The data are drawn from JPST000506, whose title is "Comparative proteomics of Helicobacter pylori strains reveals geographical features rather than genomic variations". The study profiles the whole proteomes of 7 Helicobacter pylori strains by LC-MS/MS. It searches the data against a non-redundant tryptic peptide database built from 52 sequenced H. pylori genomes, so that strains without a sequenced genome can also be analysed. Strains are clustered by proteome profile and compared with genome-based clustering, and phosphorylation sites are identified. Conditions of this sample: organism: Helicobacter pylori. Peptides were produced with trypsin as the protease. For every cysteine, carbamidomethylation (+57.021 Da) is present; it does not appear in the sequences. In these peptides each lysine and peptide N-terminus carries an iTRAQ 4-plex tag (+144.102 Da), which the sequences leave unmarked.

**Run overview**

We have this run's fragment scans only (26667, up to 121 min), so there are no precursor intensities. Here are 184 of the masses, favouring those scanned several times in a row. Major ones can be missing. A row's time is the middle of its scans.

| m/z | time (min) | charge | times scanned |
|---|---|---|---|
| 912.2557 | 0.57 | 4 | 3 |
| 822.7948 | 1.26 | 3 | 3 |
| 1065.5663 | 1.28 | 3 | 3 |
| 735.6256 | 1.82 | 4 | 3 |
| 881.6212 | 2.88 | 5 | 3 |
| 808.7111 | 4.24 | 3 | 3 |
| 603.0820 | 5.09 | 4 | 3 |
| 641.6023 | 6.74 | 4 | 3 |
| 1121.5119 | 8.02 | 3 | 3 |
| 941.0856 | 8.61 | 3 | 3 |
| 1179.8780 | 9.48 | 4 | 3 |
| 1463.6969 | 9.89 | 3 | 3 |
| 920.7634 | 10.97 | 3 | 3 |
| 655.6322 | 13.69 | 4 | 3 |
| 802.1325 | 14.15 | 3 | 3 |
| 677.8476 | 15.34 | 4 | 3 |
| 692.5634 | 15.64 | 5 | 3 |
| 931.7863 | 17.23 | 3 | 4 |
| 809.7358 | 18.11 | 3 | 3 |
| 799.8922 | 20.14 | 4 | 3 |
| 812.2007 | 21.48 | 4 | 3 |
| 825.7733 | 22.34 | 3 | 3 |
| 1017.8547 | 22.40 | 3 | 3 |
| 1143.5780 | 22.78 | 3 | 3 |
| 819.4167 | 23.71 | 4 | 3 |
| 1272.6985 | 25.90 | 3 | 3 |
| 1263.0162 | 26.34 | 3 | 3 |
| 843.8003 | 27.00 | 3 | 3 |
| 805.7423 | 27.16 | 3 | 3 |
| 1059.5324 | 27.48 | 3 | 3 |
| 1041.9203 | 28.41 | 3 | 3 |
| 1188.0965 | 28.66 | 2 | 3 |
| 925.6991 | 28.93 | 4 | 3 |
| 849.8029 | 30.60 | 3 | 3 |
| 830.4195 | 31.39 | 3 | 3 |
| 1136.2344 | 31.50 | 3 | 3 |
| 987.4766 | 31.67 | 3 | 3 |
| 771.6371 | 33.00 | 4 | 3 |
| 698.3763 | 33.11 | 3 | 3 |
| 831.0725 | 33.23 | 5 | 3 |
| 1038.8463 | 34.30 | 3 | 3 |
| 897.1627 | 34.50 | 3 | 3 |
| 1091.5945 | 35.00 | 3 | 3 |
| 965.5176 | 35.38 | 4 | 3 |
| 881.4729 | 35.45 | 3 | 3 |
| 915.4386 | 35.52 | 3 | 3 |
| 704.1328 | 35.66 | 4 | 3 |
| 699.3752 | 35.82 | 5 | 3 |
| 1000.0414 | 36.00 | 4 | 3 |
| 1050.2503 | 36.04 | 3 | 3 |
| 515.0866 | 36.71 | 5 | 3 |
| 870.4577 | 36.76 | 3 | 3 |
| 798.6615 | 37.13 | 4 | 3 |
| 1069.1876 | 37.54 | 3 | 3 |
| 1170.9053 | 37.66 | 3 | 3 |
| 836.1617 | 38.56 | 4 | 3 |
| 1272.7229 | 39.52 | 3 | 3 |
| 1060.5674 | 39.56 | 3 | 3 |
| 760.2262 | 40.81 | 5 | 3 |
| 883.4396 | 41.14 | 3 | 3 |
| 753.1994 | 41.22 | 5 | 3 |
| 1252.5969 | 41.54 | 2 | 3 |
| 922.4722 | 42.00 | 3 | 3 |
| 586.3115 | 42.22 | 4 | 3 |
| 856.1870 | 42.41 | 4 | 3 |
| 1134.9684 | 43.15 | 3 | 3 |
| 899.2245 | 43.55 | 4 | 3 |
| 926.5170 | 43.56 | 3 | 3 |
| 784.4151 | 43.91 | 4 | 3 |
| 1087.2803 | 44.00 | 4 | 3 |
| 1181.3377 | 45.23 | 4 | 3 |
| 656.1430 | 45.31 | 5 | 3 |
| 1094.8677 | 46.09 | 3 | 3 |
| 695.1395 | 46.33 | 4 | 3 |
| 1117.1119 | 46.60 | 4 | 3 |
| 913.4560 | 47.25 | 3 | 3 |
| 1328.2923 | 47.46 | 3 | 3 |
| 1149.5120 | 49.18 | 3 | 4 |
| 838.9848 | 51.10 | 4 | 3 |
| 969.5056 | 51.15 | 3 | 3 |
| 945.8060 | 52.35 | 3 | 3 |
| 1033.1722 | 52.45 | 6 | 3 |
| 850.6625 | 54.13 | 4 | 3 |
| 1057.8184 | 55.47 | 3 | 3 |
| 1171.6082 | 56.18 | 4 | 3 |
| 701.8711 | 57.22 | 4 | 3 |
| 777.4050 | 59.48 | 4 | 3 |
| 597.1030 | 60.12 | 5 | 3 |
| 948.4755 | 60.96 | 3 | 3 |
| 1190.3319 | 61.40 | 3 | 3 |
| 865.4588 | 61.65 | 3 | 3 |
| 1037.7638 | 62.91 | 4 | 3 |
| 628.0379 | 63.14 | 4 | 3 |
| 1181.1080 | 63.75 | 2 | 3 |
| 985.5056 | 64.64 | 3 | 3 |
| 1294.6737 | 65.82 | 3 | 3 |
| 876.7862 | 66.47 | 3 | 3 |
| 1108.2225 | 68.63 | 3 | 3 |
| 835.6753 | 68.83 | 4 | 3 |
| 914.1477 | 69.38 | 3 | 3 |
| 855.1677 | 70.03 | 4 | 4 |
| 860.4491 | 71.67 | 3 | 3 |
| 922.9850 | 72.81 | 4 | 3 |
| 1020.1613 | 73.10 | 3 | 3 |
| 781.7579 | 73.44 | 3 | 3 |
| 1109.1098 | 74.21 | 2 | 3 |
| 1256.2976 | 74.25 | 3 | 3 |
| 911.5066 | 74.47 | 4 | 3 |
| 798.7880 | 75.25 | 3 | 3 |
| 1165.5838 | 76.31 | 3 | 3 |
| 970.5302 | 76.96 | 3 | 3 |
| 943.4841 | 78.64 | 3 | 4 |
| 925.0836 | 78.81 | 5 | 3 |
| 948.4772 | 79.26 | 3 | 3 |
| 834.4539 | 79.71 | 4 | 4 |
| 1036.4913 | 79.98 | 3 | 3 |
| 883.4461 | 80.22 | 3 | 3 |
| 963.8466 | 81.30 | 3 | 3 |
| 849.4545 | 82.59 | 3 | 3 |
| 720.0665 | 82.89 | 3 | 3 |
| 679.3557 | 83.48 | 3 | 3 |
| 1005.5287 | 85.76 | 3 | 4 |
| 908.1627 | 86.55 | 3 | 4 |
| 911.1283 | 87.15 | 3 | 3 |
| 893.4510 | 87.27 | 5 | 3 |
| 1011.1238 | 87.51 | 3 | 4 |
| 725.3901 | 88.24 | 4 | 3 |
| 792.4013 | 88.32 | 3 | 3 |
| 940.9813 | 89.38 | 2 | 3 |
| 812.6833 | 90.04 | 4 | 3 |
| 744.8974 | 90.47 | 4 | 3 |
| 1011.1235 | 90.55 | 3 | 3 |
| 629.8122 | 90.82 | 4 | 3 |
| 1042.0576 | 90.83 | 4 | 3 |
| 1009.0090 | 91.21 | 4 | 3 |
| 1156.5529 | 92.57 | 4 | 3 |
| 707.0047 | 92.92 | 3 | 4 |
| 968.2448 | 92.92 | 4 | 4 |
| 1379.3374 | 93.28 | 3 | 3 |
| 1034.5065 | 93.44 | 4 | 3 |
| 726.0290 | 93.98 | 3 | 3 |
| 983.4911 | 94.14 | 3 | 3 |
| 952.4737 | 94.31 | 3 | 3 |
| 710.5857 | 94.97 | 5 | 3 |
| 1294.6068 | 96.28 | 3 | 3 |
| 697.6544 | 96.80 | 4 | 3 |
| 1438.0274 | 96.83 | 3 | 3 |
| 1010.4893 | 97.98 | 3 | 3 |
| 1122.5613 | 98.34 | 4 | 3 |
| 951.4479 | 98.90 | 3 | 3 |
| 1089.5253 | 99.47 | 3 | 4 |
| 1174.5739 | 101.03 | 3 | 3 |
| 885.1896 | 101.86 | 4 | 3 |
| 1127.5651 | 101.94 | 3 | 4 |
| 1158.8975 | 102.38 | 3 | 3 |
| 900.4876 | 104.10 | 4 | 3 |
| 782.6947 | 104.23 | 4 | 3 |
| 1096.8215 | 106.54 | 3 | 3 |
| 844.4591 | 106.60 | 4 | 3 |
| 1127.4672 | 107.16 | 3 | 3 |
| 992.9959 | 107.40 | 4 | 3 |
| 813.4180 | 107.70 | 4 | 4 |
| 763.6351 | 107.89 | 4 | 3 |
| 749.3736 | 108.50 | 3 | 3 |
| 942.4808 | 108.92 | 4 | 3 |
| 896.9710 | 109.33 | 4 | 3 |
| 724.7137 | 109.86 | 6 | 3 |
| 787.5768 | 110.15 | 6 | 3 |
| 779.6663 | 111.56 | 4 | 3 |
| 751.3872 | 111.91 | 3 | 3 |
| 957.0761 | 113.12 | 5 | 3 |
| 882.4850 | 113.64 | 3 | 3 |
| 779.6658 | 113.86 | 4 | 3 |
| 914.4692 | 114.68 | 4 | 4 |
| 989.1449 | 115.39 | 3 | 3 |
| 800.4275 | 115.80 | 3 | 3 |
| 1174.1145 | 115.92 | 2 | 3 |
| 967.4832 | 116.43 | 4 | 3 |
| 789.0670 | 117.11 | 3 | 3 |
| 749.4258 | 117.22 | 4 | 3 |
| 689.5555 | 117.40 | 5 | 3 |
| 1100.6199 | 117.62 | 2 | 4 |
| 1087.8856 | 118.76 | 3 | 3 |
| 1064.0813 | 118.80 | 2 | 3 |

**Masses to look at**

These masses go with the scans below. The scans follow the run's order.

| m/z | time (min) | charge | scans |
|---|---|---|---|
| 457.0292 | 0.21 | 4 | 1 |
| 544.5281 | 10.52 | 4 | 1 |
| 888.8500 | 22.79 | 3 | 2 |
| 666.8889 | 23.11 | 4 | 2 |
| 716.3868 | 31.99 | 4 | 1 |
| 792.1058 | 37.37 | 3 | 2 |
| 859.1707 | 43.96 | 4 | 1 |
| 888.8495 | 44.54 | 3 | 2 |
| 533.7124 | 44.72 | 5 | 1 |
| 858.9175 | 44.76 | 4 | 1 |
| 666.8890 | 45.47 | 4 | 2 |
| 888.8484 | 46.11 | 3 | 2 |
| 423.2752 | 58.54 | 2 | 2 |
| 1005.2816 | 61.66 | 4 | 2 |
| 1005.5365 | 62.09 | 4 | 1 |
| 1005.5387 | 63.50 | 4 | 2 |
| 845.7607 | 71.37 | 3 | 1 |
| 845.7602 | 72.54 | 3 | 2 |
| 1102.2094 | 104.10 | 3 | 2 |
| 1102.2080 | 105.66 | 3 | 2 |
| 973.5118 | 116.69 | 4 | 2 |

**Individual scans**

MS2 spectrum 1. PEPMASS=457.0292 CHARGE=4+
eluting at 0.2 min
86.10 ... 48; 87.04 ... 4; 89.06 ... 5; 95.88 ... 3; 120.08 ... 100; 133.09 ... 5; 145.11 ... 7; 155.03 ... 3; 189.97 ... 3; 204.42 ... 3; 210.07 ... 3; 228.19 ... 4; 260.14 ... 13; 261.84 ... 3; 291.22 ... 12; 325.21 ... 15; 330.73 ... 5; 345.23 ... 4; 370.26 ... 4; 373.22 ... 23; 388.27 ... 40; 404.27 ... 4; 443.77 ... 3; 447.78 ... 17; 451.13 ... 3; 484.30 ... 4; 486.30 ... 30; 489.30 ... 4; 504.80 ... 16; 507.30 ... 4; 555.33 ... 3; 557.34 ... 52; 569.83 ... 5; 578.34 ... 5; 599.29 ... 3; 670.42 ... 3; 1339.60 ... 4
Fragment ions: 291.22 y1 +K; 388.27 y2 +P; 330.73 y3 2+ +K; 404.27 y4 2+ +F; 447.78 y5 2+ +S; 504.80 y6 2+ +N; 578.34 y7 2+ +F; 260.14 b1 +D; 373.22 b2 +L; 486.30 b3 +L; 557.34 b4 +A; 670.42 b5 +L; 370.26 y2-H2O; 569.83 y7-NH3 2+; 345.23 a2; 507.30 int. SFK; 86.10 Imm-L/I; 120.08 Imm-F
ID: DLLALFNSFKPK
Certainty: secure

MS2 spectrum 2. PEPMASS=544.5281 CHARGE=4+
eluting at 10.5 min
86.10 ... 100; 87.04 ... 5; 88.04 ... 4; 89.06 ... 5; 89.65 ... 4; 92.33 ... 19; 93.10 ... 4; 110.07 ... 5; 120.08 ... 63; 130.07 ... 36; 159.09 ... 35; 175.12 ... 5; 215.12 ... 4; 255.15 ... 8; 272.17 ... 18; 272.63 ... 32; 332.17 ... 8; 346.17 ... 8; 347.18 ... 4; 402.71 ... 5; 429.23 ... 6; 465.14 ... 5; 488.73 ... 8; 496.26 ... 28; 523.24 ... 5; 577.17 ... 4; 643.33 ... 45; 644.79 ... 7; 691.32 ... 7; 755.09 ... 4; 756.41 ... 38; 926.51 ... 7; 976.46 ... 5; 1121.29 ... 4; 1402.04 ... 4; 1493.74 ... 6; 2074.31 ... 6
Fragment ions: 175.12 y1 +R; 272.17 y2 +P; 496.26 y4 +SH; 643.33 y5 +F; 756.41 y6 +L; 926.51 y8 +GI; 429.23 b2 +FH; 215.12 b2 2+; 272.63 b3 2+ +D; 691.32 b4 +F; 346.17 b4 2+; 402.71 b5 2+ +L; 976.46 b7 +GD; 488.73 b7 2+; 255.15 y2-NH3; 523.24 b8-H2O 2+; 644.79 b10-H2O 2+; 86.10 Imm-L/I; 88.04 Imm-D; 110.07 Imm-H; 120.08 Imm-F; 159.09 Imm-W
ID: FHDFLGDSWGILFSHPR
Certainty: secure

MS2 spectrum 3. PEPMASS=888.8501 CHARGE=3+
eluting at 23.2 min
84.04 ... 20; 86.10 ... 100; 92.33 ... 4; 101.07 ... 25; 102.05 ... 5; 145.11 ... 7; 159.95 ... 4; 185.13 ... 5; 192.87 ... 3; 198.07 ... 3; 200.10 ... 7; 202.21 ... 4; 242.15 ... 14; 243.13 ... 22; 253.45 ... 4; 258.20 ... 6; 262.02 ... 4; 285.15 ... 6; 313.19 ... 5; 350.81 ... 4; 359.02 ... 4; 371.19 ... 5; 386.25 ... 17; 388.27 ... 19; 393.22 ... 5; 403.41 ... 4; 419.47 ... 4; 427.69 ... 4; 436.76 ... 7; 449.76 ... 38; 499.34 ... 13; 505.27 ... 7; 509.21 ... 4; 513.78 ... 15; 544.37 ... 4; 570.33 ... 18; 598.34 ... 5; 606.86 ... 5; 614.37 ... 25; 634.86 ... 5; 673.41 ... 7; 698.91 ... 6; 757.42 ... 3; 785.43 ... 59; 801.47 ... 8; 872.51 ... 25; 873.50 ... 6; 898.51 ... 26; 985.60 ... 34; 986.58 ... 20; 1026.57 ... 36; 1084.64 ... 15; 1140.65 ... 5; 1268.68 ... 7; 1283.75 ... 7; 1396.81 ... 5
Fragment ions: 388.27 y2 +PK; 544.37 y3 +R; 673.41 y4 +E; 801.47 y5 +Q; 872.51 y6 +A; 436.76 y6 2+; 985.60 y7 +L; 1084.64 y8 +V; 606.86 y9 2+ +Q; 1283.75 y10 +A; 698.91 y11 2+ +L; 258.20 b1 +L; 386.25 b2 +Q; 499.34 b3 +L; 614.37 b4 +N(deam); 785.43 b6 +GN; 898.51 b7 +L; 1026.57 b8 +Q; 1268.68 b10 +LE; 598.34 y9-NH3 2+; 185.13 int. LA; 200.10 int. AQ; 242.15 int. QL; 243.13 int. LE; 285.15 int. GNL; 313.19 int. LAQ; 371.19 int. QLE; 84.04 Imm-E-H2O; 86.10 Imm-L/I; 101.07 Imm-Q; 102.05 Imm-E
ID: LQLN(deam)GNLQLELAQVLAQERPK
Certainty: secure

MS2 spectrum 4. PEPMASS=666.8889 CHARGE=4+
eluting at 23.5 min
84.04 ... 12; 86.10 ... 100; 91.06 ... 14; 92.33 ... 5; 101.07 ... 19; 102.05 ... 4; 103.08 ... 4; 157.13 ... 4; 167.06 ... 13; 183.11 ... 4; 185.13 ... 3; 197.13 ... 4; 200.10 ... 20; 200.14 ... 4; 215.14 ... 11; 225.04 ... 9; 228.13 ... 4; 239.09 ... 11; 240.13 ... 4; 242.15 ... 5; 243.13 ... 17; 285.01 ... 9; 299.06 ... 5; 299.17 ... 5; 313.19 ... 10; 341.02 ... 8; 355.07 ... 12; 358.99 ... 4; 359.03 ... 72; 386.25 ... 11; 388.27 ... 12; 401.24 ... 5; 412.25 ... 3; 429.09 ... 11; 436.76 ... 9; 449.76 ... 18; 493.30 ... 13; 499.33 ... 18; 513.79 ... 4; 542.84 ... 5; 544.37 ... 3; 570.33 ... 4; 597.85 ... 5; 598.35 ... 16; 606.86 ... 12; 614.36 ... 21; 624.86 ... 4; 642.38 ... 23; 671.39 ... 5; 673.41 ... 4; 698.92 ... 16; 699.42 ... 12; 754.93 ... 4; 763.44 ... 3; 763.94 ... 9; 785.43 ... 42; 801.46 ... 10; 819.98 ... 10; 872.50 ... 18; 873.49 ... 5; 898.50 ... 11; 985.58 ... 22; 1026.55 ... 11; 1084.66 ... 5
The same neutral mass as scan 3, at another charge and at about the same time. The peaks in common include that scan's y4, y5, y6, y6 2+, y7, y8, y9 2+ and y11 2+.
Fragment ions: 388.27 y2 +PK; 544.37 y3 +R; 673.41 y4 +E; 801.46 y5 +Q; 401.24 y5 2+; 872.50 y6 +A; 436.76 y6 2+; 985.58 y7 +L; 493.30 y7 2+; 1084.66 y8 +V; 542.84 y8 2+; 606.86 y9 2+ +Q; 642.38 y10 2+ +A; 698.92 y11 2+ +L; 763.44 y12 2+ +E; 819.98 y13 2+ +L; 386.25 b2 +LQ; 499.33 b3 +L; 614.36 b4 +N(deam); 671.39 b5 +G; 785.43 b6 +N; 898.50 b7 +L; 1026.55 b8 +Q; 597.85 y9-H2O 2+; 598.35 y9-NH3 2+; 754.93 y12-NH3 2+; 157.13 int. LA-CO; 185.13 int. LA; 200.10 int. AQ; 200.14 int. NL-CO; 215.14 int. LE-CO; 228.13 int. NL; 242.15 int. QL; 243.13 int. LE; 299.17 int. AQV; 313.19 int. LAQ; 412.25 int. LAQV; 84.04 Imm-E-H2O; 86.10 Imm-L/I; 101.07 Imm-Q; 102.05 Imm-E
ID: LQLN(deam)GNLQLELAQVLAQERPK
Certainty: secure

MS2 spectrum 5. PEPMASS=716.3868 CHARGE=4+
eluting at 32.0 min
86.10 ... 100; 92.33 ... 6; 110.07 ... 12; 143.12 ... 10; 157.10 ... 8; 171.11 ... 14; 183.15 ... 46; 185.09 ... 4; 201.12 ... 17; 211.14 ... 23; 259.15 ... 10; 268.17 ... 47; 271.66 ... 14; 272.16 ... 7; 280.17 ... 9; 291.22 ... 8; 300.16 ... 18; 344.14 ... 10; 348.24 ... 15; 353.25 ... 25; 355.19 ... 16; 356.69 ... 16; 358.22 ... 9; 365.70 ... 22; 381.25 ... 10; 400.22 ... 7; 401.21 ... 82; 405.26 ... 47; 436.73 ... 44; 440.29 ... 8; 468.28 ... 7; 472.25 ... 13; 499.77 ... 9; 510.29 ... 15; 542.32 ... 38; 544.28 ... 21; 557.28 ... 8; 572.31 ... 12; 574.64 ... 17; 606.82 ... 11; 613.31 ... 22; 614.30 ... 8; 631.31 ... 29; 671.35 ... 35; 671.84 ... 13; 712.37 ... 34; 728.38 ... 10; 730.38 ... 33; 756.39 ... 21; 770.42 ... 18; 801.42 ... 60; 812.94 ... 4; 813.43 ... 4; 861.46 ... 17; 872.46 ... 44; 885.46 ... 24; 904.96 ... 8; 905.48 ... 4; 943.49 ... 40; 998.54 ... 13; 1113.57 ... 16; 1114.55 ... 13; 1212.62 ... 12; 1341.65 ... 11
Fragment ions: 291.22 y1 +K; 86.10 Imm-L/I
ID: QQKSNDSAFGDVTTIRTSVTFK
Certainty: outside chance
Other possibilities: VDINTPDVDVHGPDWHLKM(ox)PK isolated at M+1 (outside chance)
Another sequence also explains some of the peaks.

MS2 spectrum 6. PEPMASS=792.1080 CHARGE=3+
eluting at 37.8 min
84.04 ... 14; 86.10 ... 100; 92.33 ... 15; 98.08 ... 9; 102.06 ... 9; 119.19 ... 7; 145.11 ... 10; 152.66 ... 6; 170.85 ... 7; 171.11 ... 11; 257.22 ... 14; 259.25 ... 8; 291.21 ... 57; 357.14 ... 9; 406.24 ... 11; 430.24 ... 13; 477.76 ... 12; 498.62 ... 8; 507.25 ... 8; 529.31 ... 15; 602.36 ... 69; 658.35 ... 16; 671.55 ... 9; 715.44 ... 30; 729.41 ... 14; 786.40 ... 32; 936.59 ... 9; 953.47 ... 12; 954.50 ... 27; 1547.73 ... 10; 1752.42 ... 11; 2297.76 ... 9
Fragment ions: 291.21 y1 +K; 406.24 y2 +D; 602.36 y4 +PV; 715.44 y5 +L; 430.24 b3 +GID; 529.31 b4 +V; 658.35 b5 +E; 786.40 b6 +Q; 954.50 b8-H2O; 84.04 Imm-E-H2O; 86.10 Imm-L/I; 102.06 Imm-E
ID: GIDVEQVSVVINFDLPVDK
Certainty: probable

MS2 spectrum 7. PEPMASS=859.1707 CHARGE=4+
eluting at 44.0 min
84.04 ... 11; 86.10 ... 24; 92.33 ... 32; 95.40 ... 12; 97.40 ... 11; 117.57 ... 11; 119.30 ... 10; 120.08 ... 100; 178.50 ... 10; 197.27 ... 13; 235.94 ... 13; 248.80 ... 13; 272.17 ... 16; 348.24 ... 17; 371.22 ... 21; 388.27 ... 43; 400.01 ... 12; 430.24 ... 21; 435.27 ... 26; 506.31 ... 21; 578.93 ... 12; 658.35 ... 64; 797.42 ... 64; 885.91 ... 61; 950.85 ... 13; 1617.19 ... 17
Fragment ions: 348.24 y2 +GK; 435.27 y3 +S; 506.31 y4 +A; 797.42 y7 +GSF; 430.24 b3 +VAD; 658.35 b5 +LD; 885.91 b15 2+; 84.04 Imm-E-H2O; 86.10 Imm-L/I; 120.08 Imm-F
ID: VADLDPSFHDLTEADFQETFNVGSFASGK isolated at M+1
Certainty: probable

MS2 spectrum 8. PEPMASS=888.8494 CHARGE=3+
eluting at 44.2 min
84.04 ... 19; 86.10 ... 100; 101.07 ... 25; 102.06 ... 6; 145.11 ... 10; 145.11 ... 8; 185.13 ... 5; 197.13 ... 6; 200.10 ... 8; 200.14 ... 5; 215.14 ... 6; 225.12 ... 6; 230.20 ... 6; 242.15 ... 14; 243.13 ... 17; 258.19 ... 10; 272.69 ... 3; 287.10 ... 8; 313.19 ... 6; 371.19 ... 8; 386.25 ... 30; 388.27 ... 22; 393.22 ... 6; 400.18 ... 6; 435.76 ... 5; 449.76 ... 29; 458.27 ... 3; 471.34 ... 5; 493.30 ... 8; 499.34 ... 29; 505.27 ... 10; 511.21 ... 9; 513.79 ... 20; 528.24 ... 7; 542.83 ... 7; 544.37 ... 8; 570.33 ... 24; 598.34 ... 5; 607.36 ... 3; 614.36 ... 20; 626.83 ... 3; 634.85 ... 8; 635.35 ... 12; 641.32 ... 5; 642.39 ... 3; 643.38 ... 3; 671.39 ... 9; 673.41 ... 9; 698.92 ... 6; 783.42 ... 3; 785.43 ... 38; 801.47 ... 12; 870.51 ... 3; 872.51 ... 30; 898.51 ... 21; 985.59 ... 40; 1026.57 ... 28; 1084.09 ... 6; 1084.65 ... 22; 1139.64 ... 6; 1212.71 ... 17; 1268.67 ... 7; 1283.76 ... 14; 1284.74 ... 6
Same neutral mass as scan 4, at another charge, but 21 min later. Shared peaks include that scan's y5, y6, y7, y7 2+, y8, y8 2+, y10 2+ and y11 2+.
Fragment ions: 388.27 y2 +PK; 544.37 y3 +R; 272.69 y3 2+; 673.41 y4 +E; 801.47 y5 +Q; 872.51 y6 +A; 985.59 y7 +L; 493.30 y7 2+; 1084.65 y8 +V; 542.83 y8 2+; 1212.71 y9 +Q; 1283.76 y10 +A; 642.39 y10 2+; 698.92 y11 2+ +L; 258.19 b1 +L; 386.25 b2 +Q; 499.34 b3 +L; 614.36 b4 +N(deam); 671.39 b5 +G; 785.43 b6 +N; 898.51 b7 +L; 1026.57 b8 +Q; 598.34 y9-NH3 2+; 230.20 a1; 471.34 a3; 185.13 int. LA; 200.10 int. AQ; 215.14 int. LE-CO; 225.12 int. LE-H2O; 242.15 int. QL; 243.13 int. LE; 287.10 int. N(deam)GN; 313.19 int. LAQ; 371.19 int. QLE; 400.18 int. LN(deam)GN; 84.04 Imm-E-H2O; 86.10 Imm-L/I; 101.07 Imm-Q; 102.06 Imm-E
ID: LQLN(deam)GNLQLELAQVLAQERPK
Certainty: secure

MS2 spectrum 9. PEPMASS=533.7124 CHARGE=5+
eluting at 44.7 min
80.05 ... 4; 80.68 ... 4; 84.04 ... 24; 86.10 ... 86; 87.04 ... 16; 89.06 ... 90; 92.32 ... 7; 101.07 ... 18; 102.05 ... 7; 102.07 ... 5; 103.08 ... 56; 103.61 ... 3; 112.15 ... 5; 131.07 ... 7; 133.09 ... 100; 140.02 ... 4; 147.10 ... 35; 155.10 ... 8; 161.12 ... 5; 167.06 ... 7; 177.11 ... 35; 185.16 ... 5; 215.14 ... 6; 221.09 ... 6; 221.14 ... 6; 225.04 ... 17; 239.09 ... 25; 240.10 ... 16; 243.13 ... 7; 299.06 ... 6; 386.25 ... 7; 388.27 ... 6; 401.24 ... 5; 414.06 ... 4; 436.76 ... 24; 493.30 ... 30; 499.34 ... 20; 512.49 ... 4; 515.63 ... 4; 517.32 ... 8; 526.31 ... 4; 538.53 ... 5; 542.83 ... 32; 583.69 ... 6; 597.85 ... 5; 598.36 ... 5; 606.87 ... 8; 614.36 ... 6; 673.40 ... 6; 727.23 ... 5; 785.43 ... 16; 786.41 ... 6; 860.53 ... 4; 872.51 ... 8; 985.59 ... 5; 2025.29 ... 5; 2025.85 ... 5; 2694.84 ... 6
Same neutral mass as scan 8, at another charge. Shared peaks include scan 8's b3, b4, b6, y2, y6, y7, y7 2+ and y8 2+.
Fragment ions: 388.27 y2 +PK; 401.24 y5 2+ +QER; 872.51 y6 +A; 436.76 y6 2+; 985.59 y7 +L; 493.30 y7 2+; 542.83 y8 2+ +V; 606.87 y9 2+ +Q; 386.25 b2 +LQ; 499.34 b3 +L; 614.36 b4 +N(deam); 785.43 b6 +GN; 597.85 y9-H2O 2+; 598.36 y9-NH3 2+; 84.04 Imm-E-H2O; 86.10 Imm-L/I; 101.07 Imm-Q; 102.05 Imm-E
ID: LQLN(deam)GNLQLELAQVLAQERPK
Certainty: probable

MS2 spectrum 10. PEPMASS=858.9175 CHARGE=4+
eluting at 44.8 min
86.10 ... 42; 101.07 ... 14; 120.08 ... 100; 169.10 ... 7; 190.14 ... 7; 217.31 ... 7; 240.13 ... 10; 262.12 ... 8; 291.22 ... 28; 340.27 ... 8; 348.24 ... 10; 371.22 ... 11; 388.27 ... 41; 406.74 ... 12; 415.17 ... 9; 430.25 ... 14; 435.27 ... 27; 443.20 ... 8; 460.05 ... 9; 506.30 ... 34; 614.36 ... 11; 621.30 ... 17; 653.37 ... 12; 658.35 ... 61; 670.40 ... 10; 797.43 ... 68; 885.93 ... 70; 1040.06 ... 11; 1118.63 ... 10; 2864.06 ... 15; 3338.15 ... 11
Fragment ions: 291.22 y1 +K; 348.24 y2 +G; 435.27 y3 +S; 506.30 y4 +A; 653.37 y5 +F; 797.43 y7 +GS; 430.25 b3 +VAD; 658.35 b5 +LD; 621.30 b10 2+; 885.93 b15 2+; 262.12 int. FN; 86.10 Imm-L/I; 101.07 Imm-Q; 120.08 Imm-F
ID: VADLDPSFHDLTEADFQETFNVGSFASGK
Certainty: probable

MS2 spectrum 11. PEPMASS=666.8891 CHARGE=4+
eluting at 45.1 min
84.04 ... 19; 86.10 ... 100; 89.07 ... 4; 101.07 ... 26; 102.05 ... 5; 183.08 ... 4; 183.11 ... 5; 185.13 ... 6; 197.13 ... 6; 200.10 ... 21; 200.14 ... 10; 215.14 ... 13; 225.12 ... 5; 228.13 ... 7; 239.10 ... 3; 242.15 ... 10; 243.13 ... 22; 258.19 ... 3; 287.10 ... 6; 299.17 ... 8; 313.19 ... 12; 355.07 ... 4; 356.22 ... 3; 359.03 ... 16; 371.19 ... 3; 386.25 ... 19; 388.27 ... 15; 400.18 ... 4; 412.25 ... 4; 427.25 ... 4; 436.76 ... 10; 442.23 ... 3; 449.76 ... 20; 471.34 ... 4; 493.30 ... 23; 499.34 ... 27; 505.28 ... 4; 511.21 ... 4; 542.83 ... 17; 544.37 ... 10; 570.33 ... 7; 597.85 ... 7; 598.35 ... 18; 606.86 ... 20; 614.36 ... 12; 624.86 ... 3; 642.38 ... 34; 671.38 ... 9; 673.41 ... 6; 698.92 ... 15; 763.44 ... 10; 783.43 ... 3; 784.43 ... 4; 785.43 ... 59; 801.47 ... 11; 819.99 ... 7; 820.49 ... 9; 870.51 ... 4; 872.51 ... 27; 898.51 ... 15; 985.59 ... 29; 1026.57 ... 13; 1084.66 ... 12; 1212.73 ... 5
The same precursor as scan 4, but 22 min later. Recurring here: that scan's y7 2+, y8, y8 2+, y9 2+, y10 2+, y11 2+, y12 2+ and y13 2+.
Fragment ions: 388.27 y2 +PK; 544.37 y3 +R; 673.41 y4 +E; 801.47 y5 +Q; 872.51 y6 +A; 436.76 y6 2+; 985.59 y7 +L; 493.30 y7 2+; 1084.66 y8 +V; 542.83 y8 2+; 1212.73 y9 +Q; 606.86 y9 2+; 642.38 y10 2+ +A; 698.92 y11 2+ +L; 763.44 y12 2+ +E; 819.99 y13 2+ +L; 258.19 b1 +L; 386.25 b2 +Q; 499.34 b3 +L; 614.36 b4 +N(deam); 671.38 b5 +G; 785.43 b6 +N; 898.51 b7 +L; 1026.57 b8 +Q; 597.85 y9-H2O 2+; 598.35 y9-NH3 2+; 471.34 a3; 870.51 a7; 185.13 int. LA; 200.10 int. AQ; 200.14 int. NL-CO; 215.14 int. LE-CO; 225.12 int. LE-H2O; 228.13 int. NL; 242.15 int. QL; 243.13 int. LE; 287.10 int. N(deam)GN; 299.17 int. AQV; 313.19 int. LAQ; 356.22 int. LEL; 371.19 int. QLE; 400.18 int. LN(deam)GN; 412.25 int. LAQV; 442.23 int. ELAQ; 84.04 Imm-E-H2O; 86.10 Imm-L/I; 101.07 Imm-Q; 102.05 Imm-E; 820.49 y13 2+ isotope
ID: LQLN(deam)GNLQLELAQVLAQERPK
Certainty: secure

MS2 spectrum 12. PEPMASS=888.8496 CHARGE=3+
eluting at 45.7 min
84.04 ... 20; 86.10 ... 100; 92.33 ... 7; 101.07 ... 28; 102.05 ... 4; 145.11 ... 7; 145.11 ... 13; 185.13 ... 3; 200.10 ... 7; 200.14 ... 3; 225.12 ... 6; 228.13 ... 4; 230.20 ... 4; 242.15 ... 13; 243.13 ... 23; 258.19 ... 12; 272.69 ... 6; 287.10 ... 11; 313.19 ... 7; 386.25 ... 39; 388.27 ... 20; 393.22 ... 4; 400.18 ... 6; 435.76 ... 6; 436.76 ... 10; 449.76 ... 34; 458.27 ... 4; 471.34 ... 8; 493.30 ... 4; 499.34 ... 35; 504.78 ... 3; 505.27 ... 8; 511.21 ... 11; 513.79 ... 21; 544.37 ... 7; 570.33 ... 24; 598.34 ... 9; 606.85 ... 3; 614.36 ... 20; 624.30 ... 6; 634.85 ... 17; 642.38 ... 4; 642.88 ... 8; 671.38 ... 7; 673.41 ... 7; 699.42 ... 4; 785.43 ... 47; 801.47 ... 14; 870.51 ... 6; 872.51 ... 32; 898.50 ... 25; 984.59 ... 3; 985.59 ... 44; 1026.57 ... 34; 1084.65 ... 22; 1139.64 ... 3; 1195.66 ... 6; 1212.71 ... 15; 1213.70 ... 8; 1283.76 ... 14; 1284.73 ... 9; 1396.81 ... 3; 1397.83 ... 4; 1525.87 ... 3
The same neutral mass as scan 11, at another charge. Recurring here: that scan's y6, y6 2+, y7, y7 2+, y8, y9, y9 2+ and y10 2+.
Fragment ions: 388.27 y2 +PK; 544.37 y3 +R; 272.69 y3 2+; 673.41 y4 +E; 801.47 y5 +Q; 872.51 y6 +A; 436.76 y6 2+; 985.59 y7 +L; 493.30 y7 2+; 1084.65 y8 +V; 1212.71 y9 +Q; 606.85 y9 2+; 1283.76 y10 +A; 642.38 y10 2+; 1525.87 y12 +EL; 258.19 b1 +L; 386.25 b2 +Q; 499.34 b3 +L; 614.36 b4 +N(deam); 671.38 b5 +G; 785.43 b6 +N; 898.50 b7 +L; 1026.57 b8 +Q; 1139.64 b9 +L; 598.34 y9-NH3 2+; 1195.66 y20-NH3 2+; 230.20 a1; 471.34 a3; 185.13 int. LA; 200.10 int. AQ; 200.14 int. NL-CO; 225.12 int. LE-H2O; 228.13 int. NL; 242.15 int. QL; 243.13 int. LE; 287.10 int. N(deam)GN; 313.19 int. LAQ; 400.18 int. LN(deam)GN; 84.04 Imm-E-H2O; 86.10 Imm-L/I; 101.07 Imm-Q; 102.05 Imm-E
ID: LQLN(deam)GNLQLELAQVLAQERPK
Certainty: secure

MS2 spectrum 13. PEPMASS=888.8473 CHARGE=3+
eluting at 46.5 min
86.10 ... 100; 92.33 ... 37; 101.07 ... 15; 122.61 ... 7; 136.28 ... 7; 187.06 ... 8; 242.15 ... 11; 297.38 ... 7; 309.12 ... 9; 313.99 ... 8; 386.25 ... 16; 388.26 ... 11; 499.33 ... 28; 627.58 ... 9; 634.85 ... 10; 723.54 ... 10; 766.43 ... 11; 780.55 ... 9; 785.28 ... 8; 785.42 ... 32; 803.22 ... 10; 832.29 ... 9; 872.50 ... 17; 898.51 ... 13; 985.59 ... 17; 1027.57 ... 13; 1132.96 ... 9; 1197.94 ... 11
Same neutral mass as scan 9, at another charge, but 2 min later. Shared peaks include that scan's b2, b3, b6, y2, y6 and y7.
Fragment ions: 388.26 y2 +PK; 872.50 y6; 985.59 y7 +L; 386.25 b2 +LQ; 499.33 b3 +L; 785.42 b6 +N(deam)GN; 898.51 b7 +L; 242.15 int. QL; 86.10 Imm-L/I; 101.07 Imm-Q
ID: LQLN(deam)GNLQLELAQVLAQERPK
Certainty: uncertain
Other possibilities: LQLNGN(deam)LQLELAQVLAQERPK (outside chance)

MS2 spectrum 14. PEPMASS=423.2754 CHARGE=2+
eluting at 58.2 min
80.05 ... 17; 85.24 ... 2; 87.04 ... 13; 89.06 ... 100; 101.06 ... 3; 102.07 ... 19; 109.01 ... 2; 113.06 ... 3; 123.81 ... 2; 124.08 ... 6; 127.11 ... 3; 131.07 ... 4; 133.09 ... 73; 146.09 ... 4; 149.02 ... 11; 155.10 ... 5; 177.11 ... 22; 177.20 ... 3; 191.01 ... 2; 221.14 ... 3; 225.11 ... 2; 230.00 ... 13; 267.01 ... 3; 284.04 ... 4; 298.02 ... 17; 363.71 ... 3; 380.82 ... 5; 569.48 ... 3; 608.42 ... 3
Fragment ions: -
ID: unassigned

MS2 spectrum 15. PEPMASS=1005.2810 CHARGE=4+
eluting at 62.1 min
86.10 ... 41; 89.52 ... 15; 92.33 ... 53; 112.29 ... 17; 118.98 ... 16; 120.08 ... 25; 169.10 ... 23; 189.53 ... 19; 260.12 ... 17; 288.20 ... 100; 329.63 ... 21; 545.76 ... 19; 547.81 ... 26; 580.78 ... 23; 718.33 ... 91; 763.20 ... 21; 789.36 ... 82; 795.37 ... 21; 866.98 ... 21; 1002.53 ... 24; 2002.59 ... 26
Fragment ions: 288.20 y2 +IR; 718.33 y6; 789.36 y7 +A; 547.81 b8 2+; 169.10 int. AP; 86.10 Imm-L/I; 120.08 Imm-F
ID: RVEFVTFAPAPPAQSPEEPVGAPAVQSILVAGEEDIR
Certainty: uncertain

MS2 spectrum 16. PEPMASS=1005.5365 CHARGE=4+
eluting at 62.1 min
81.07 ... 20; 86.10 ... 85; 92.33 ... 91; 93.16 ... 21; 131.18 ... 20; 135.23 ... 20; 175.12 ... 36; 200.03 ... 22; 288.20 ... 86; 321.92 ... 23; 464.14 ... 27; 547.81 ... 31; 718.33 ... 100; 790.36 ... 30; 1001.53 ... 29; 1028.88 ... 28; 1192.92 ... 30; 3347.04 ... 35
Fragment ions: 175.12 y1 +R; 288.20 y2 +I; 718.33 y6; 1001.53 y9 +LVA; 547.81 b8 2+; 86.10 Imm-L/I
ID: RVEFVTFAPAPPAQSPEEPVGAPAVQSILVAGEEDIR isolated at M+1
Certainty: uncertain

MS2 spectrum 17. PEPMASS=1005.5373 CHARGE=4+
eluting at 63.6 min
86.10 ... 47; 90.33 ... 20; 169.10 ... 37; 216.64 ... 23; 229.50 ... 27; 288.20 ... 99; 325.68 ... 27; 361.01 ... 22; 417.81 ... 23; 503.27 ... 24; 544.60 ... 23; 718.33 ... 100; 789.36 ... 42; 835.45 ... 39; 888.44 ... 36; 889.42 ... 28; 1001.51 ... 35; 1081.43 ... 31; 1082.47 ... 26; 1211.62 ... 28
Fragment ions: 288.20 y2 +IR; 718.33 y6; 789.36 y7 +A; 888.44 y8 +V; 1001.51 y9 +L; 1211.62 b22 2+; 503.27 b7-H2O 2+; 169.10 int. AP; 86.10 Imm-L/I
ID: RVEFVTFAPAPPAQSPEEPVGAPAVQSILVAGEEDIR isolated at M+1
Certainty: uncertain

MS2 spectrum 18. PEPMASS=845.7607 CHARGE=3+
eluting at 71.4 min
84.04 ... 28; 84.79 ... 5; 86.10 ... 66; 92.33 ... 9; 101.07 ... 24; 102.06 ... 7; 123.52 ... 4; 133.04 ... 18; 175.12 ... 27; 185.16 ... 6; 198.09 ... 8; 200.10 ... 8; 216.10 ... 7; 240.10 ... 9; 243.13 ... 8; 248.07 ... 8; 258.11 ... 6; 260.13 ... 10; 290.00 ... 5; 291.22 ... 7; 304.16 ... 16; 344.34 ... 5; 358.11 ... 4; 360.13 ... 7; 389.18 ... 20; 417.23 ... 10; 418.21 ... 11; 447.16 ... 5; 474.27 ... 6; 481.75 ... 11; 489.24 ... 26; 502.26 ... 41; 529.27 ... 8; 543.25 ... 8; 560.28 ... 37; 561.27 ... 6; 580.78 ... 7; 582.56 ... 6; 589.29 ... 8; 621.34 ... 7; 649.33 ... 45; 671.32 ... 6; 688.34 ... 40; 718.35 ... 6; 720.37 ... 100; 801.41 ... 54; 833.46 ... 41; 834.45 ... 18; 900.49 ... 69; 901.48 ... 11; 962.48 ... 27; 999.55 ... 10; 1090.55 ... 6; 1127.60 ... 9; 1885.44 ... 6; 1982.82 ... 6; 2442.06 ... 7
Fragment ions: 175.12 y1 +R; 304.16 y2 +E; 418.21 y3 +N; 489.24 y4 +A; 560.28 y5 +A; 688.34 y6 +Q; 801.41 y7 +L; 900.49 y8 +V; 999.55 y9 +V; 1127.60 y10 +Q; 260.13 b1 +D; 389.18 b2 +E; 502.26 b3 +L; 649.33 b4 +F; 720.37 b5 +A; 833.46 b6 +L; 962.48 b7 +E; 1090.55 b8 +Q; 543.25 y5-NH3; 671.32 y6-NH3; 474.27 a3; 621.34 a4; 198.09 int. QS-H2O; 200.10 int. AQ; 216.10 int. QS; 240.10 int. EQ-H2O; 243.13 int. EL; 248.07 int. SC; 258.11 int. EQ; 360.13 int. CAQ; 447.16 int. QSCA; 84.04 Imm-E-H2O; 86.10 Imm-L/I; 101.07 Imm-Q; 102.06 Imm-E; 133.04 Imm-C(cam)
ID: DELFALEQSCAQVVLQAANER
Certainty: secure

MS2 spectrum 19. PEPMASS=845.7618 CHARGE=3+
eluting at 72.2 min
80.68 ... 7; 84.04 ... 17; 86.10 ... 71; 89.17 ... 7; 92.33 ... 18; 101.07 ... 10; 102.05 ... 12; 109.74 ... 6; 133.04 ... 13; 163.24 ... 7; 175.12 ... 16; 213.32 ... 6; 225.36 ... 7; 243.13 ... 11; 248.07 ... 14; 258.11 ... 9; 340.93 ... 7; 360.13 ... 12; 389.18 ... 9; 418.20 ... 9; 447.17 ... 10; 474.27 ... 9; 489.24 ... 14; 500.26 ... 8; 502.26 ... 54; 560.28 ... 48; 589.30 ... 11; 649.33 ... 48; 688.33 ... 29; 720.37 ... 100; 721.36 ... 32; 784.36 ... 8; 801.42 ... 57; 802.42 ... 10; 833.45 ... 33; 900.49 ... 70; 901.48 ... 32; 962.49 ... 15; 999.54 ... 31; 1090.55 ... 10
The same precursor as scan 18. The peaks in common include scan 18's y1, y3, y4, y5, y6, y7, y8 and y9.
Fragment ions: 175.12 y1 +R; 418.20 y3 +NE; 489.24 y4 +A; 560.28 y5 +A; 688.33 y6 +Q; 801.42 y7 +L; 900.49 y8 +V; 999.54 y9 +V; 389.18 b2 +DE; 502.26 b3 +L; 649.33 b4 +F; 720.37 b5 +A; 833.45 b6 +L; 962.49 b7 +E; 1090.55 b8 +Q; 474.27 a3; 243.13 int. EL; 248.07 int. SC; 258.11 int. EQ; 360.13 int. CAQ; 447.17 int. QSCA; 84.04 Imm-E-H2O; 86.10 Imm-L/I; 101.07 Imm-Q; 102.05 Imm-E; 133.04 Imm-C(cam)
ID: DELFALEQSCAQVVLQAANER
Certainty: secure

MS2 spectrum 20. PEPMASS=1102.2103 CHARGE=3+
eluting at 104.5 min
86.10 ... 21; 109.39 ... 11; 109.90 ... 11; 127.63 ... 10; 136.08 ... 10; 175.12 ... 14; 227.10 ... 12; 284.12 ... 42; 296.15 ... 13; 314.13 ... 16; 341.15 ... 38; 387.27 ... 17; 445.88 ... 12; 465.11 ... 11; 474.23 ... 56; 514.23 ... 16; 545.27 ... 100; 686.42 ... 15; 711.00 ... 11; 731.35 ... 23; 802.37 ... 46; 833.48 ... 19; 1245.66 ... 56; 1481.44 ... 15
Fragment ions: 175.12 y1 +R; 387.27 y3 +VL; 686.42 y6 +ALD; 833.48 y7 +F; 474.23 b3 +EEA; 545.27 b4 +A; 731.35 b5 +W; 802.37 b6 +A; 227.10 int. EP; 284.12 int. PAD; 314.13 int. PES; 341.15 int. PADG; 86.10 Imm-L/I
ID: EEAAWASSSAGNPADGLATEPESVFALDVLR
Certainty: probable

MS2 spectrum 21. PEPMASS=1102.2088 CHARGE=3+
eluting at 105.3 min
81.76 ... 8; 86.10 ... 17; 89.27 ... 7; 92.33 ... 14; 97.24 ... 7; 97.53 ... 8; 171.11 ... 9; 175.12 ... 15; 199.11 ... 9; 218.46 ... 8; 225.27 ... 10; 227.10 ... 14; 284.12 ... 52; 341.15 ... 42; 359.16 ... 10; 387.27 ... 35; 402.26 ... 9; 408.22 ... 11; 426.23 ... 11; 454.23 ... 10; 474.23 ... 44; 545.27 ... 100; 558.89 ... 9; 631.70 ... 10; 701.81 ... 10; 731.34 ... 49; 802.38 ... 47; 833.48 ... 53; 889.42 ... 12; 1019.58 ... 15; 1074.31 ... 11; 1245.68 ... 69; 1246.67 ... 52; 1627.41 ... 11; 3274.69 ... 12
The same precursor as scan 20. The peaks in common include that scan's b3, b4, b5, b6, y1, y3 and y7.
Fragment ions: 175.12 y1 +R; 387.27 y3 +VL; 833.48 y7; 1019.58 y9 +SV; 1245.68 y11 +PE; 474.23 b3 +EEA; 545.27 b4 +A; 731.34 b5 +W; 802.38 b6 +A; 889.42 b7 +S; 171.11 int. GL; 227.10 int. EP; 284.12 int. PAD; 341.15 int. PADG; 454.23 int. PADGL; 86.10 Imm-L/I
ID: EEAAWASSSAGNPADGLATEPESVFALDVLR
Certainty: probable

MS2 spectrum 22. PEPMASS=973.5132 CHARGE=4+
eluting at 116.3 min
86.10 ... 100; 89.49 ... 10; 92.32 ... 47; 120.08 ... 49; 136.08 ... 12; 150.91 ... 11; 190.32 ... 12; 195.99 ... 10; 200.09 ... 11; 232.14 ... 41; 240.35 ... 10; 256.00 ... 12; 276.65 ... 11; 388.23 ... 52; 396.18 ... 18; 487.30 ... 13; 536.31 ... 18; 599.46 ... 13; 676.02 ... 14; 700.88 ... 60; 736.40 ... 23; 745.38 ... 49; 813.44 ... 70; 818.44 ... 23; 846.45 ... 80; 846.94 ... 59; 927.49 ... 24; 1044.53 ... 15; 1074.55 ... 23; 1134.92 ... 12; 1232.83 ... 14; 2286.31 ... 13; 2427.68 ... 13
Fragment ions: 232.14 y2 +GR; 388.23 y4 +GV; 487.30 y5 +V; 813.44 y8 +PQT; 927.49 y9 +N; 1074.55 y10 +F; 536.31 b7 2+; 700.88 b10 2+ +LTD; 736.40 b11 2+ +A; 846.45 b13 2+ +YG; 396.18 int. PPSN; 86.10 Imm-L/I; 120.08 Imm-F; 136.08 Imm-Y
ID: LNSKPQDLTDAYGPPSNFLEIDIFNPQTVGVGR
Certainty: probable

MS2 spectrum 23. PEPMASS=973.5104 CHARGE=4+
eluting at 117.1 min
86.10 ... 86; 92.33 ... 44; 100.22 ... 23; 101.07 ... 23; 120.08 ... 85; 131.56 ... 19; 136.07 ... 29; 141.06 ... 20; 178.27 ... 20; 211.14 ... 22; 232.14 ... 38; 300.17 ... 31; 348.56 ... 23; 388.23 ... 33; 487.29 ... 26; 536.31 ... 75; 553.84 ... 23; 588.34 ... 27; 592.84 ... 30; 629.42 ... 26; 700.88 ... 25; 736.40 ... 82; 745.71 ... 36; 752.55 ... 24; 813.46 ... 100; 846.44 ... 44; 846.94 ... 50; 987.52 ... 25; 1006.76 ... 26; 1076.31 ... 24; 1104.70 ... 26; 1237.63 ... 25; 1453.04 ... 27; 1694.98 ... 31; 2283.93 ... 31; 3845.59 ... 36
The same precursor as scan 22. The peaks in common include that scan's b7 2+, b10 2+, b11 2+, b13 2+, y2, y4 and y8.
Fragment ions: 232.14 y2 +GR; 388.23 y4 +GV; 588.34 y6 +TV; 813.46 y8 +PQ; 536.31 b7 2+; 592.84 b8 2+ +L; 700.88 b10 2+ +TD; 736.40 b11 2+ +A; 846.44 b13 2+ +YG; 1237.63 y23-NH3 2+; 86.10 Imm-L/I; 101.07 Imm-Q; 120.08 Imm-F; 136.07 Imm-Y; 846.94 b13 2+ isotope
ID: LNSKPQDLTDAYGPPSNFLEIDIFNPQTVGVGR
Certainty: probable

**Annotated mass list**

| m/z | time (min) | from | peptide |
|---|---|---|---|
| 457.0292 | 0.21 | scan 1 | DLLALFNSFKPK |
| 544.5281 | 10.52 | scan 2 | FHDFLGDSWGILFSHPR |
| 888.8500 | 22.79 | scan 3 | LQLN(deam)GNLQLELAQVLAQERPK |
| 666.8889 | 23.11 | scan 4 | LQLN(deam)GNLQLELAQVLAQERPK |
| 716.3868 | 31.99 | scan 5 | QQKSNDSAFGDVTTIRTSVTFK (only a guess) |
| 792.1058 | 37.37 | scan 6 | GIDVEQVSVVINFDLPVDK |
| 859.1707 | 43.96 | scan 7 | VADLDPSFHDLTEADFQETFNVGSFASGK isolated at M+1 |
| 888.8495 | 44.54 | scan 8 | LQLN(deam)GNLQLELAQVLAQERPK |
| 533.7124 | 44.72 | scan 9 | LQLN(deam)GNLQLELAQVLAQERPK |
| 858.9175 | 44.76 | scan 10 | VADLDPSFHDLTEADFQETFNVGSFASGK |
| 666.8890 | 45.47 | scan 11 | LQLN(deam)GNLQLELAQVLAQERPK |
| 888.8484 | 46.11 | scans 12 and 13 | LQLN(deam)GNLQLELAQVLAQERPK |
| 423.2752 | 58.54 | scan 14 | not assigned |
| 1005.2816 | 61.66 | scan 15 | RVEFVTFAPAPPAQSPEEPVGAPAVQSILVAGEEDIR (uncertain) |
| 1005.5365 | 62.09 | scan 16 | RVEFVTFAPAPPAQSPEEPVGAPAVQSILVAGEEDIR isolated at M+1 (uncertain) |
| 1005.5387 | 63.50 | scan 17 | RVEFVTFAPAPPAQSPEEPVGAPAVQSILVAGEEDIR isolated at M+1 (uncertain) |
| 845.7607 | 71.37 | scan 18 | DELFALEQSCAQVVLQAANER |
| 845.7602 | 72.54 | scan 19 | DELFALEQSCAQVVLQAANER |
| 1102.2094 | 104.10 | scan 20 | EEAAWASSSAGNPADGLATEPESVFALDVLR |
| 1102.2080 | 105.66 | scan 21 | EEAAWASSSAGNPADGLATEPESVFALDVLR |
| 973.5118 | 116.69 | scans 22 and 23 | LNSKPQDLTDAYGPPSNFLEIDIFNPQTVGVGR |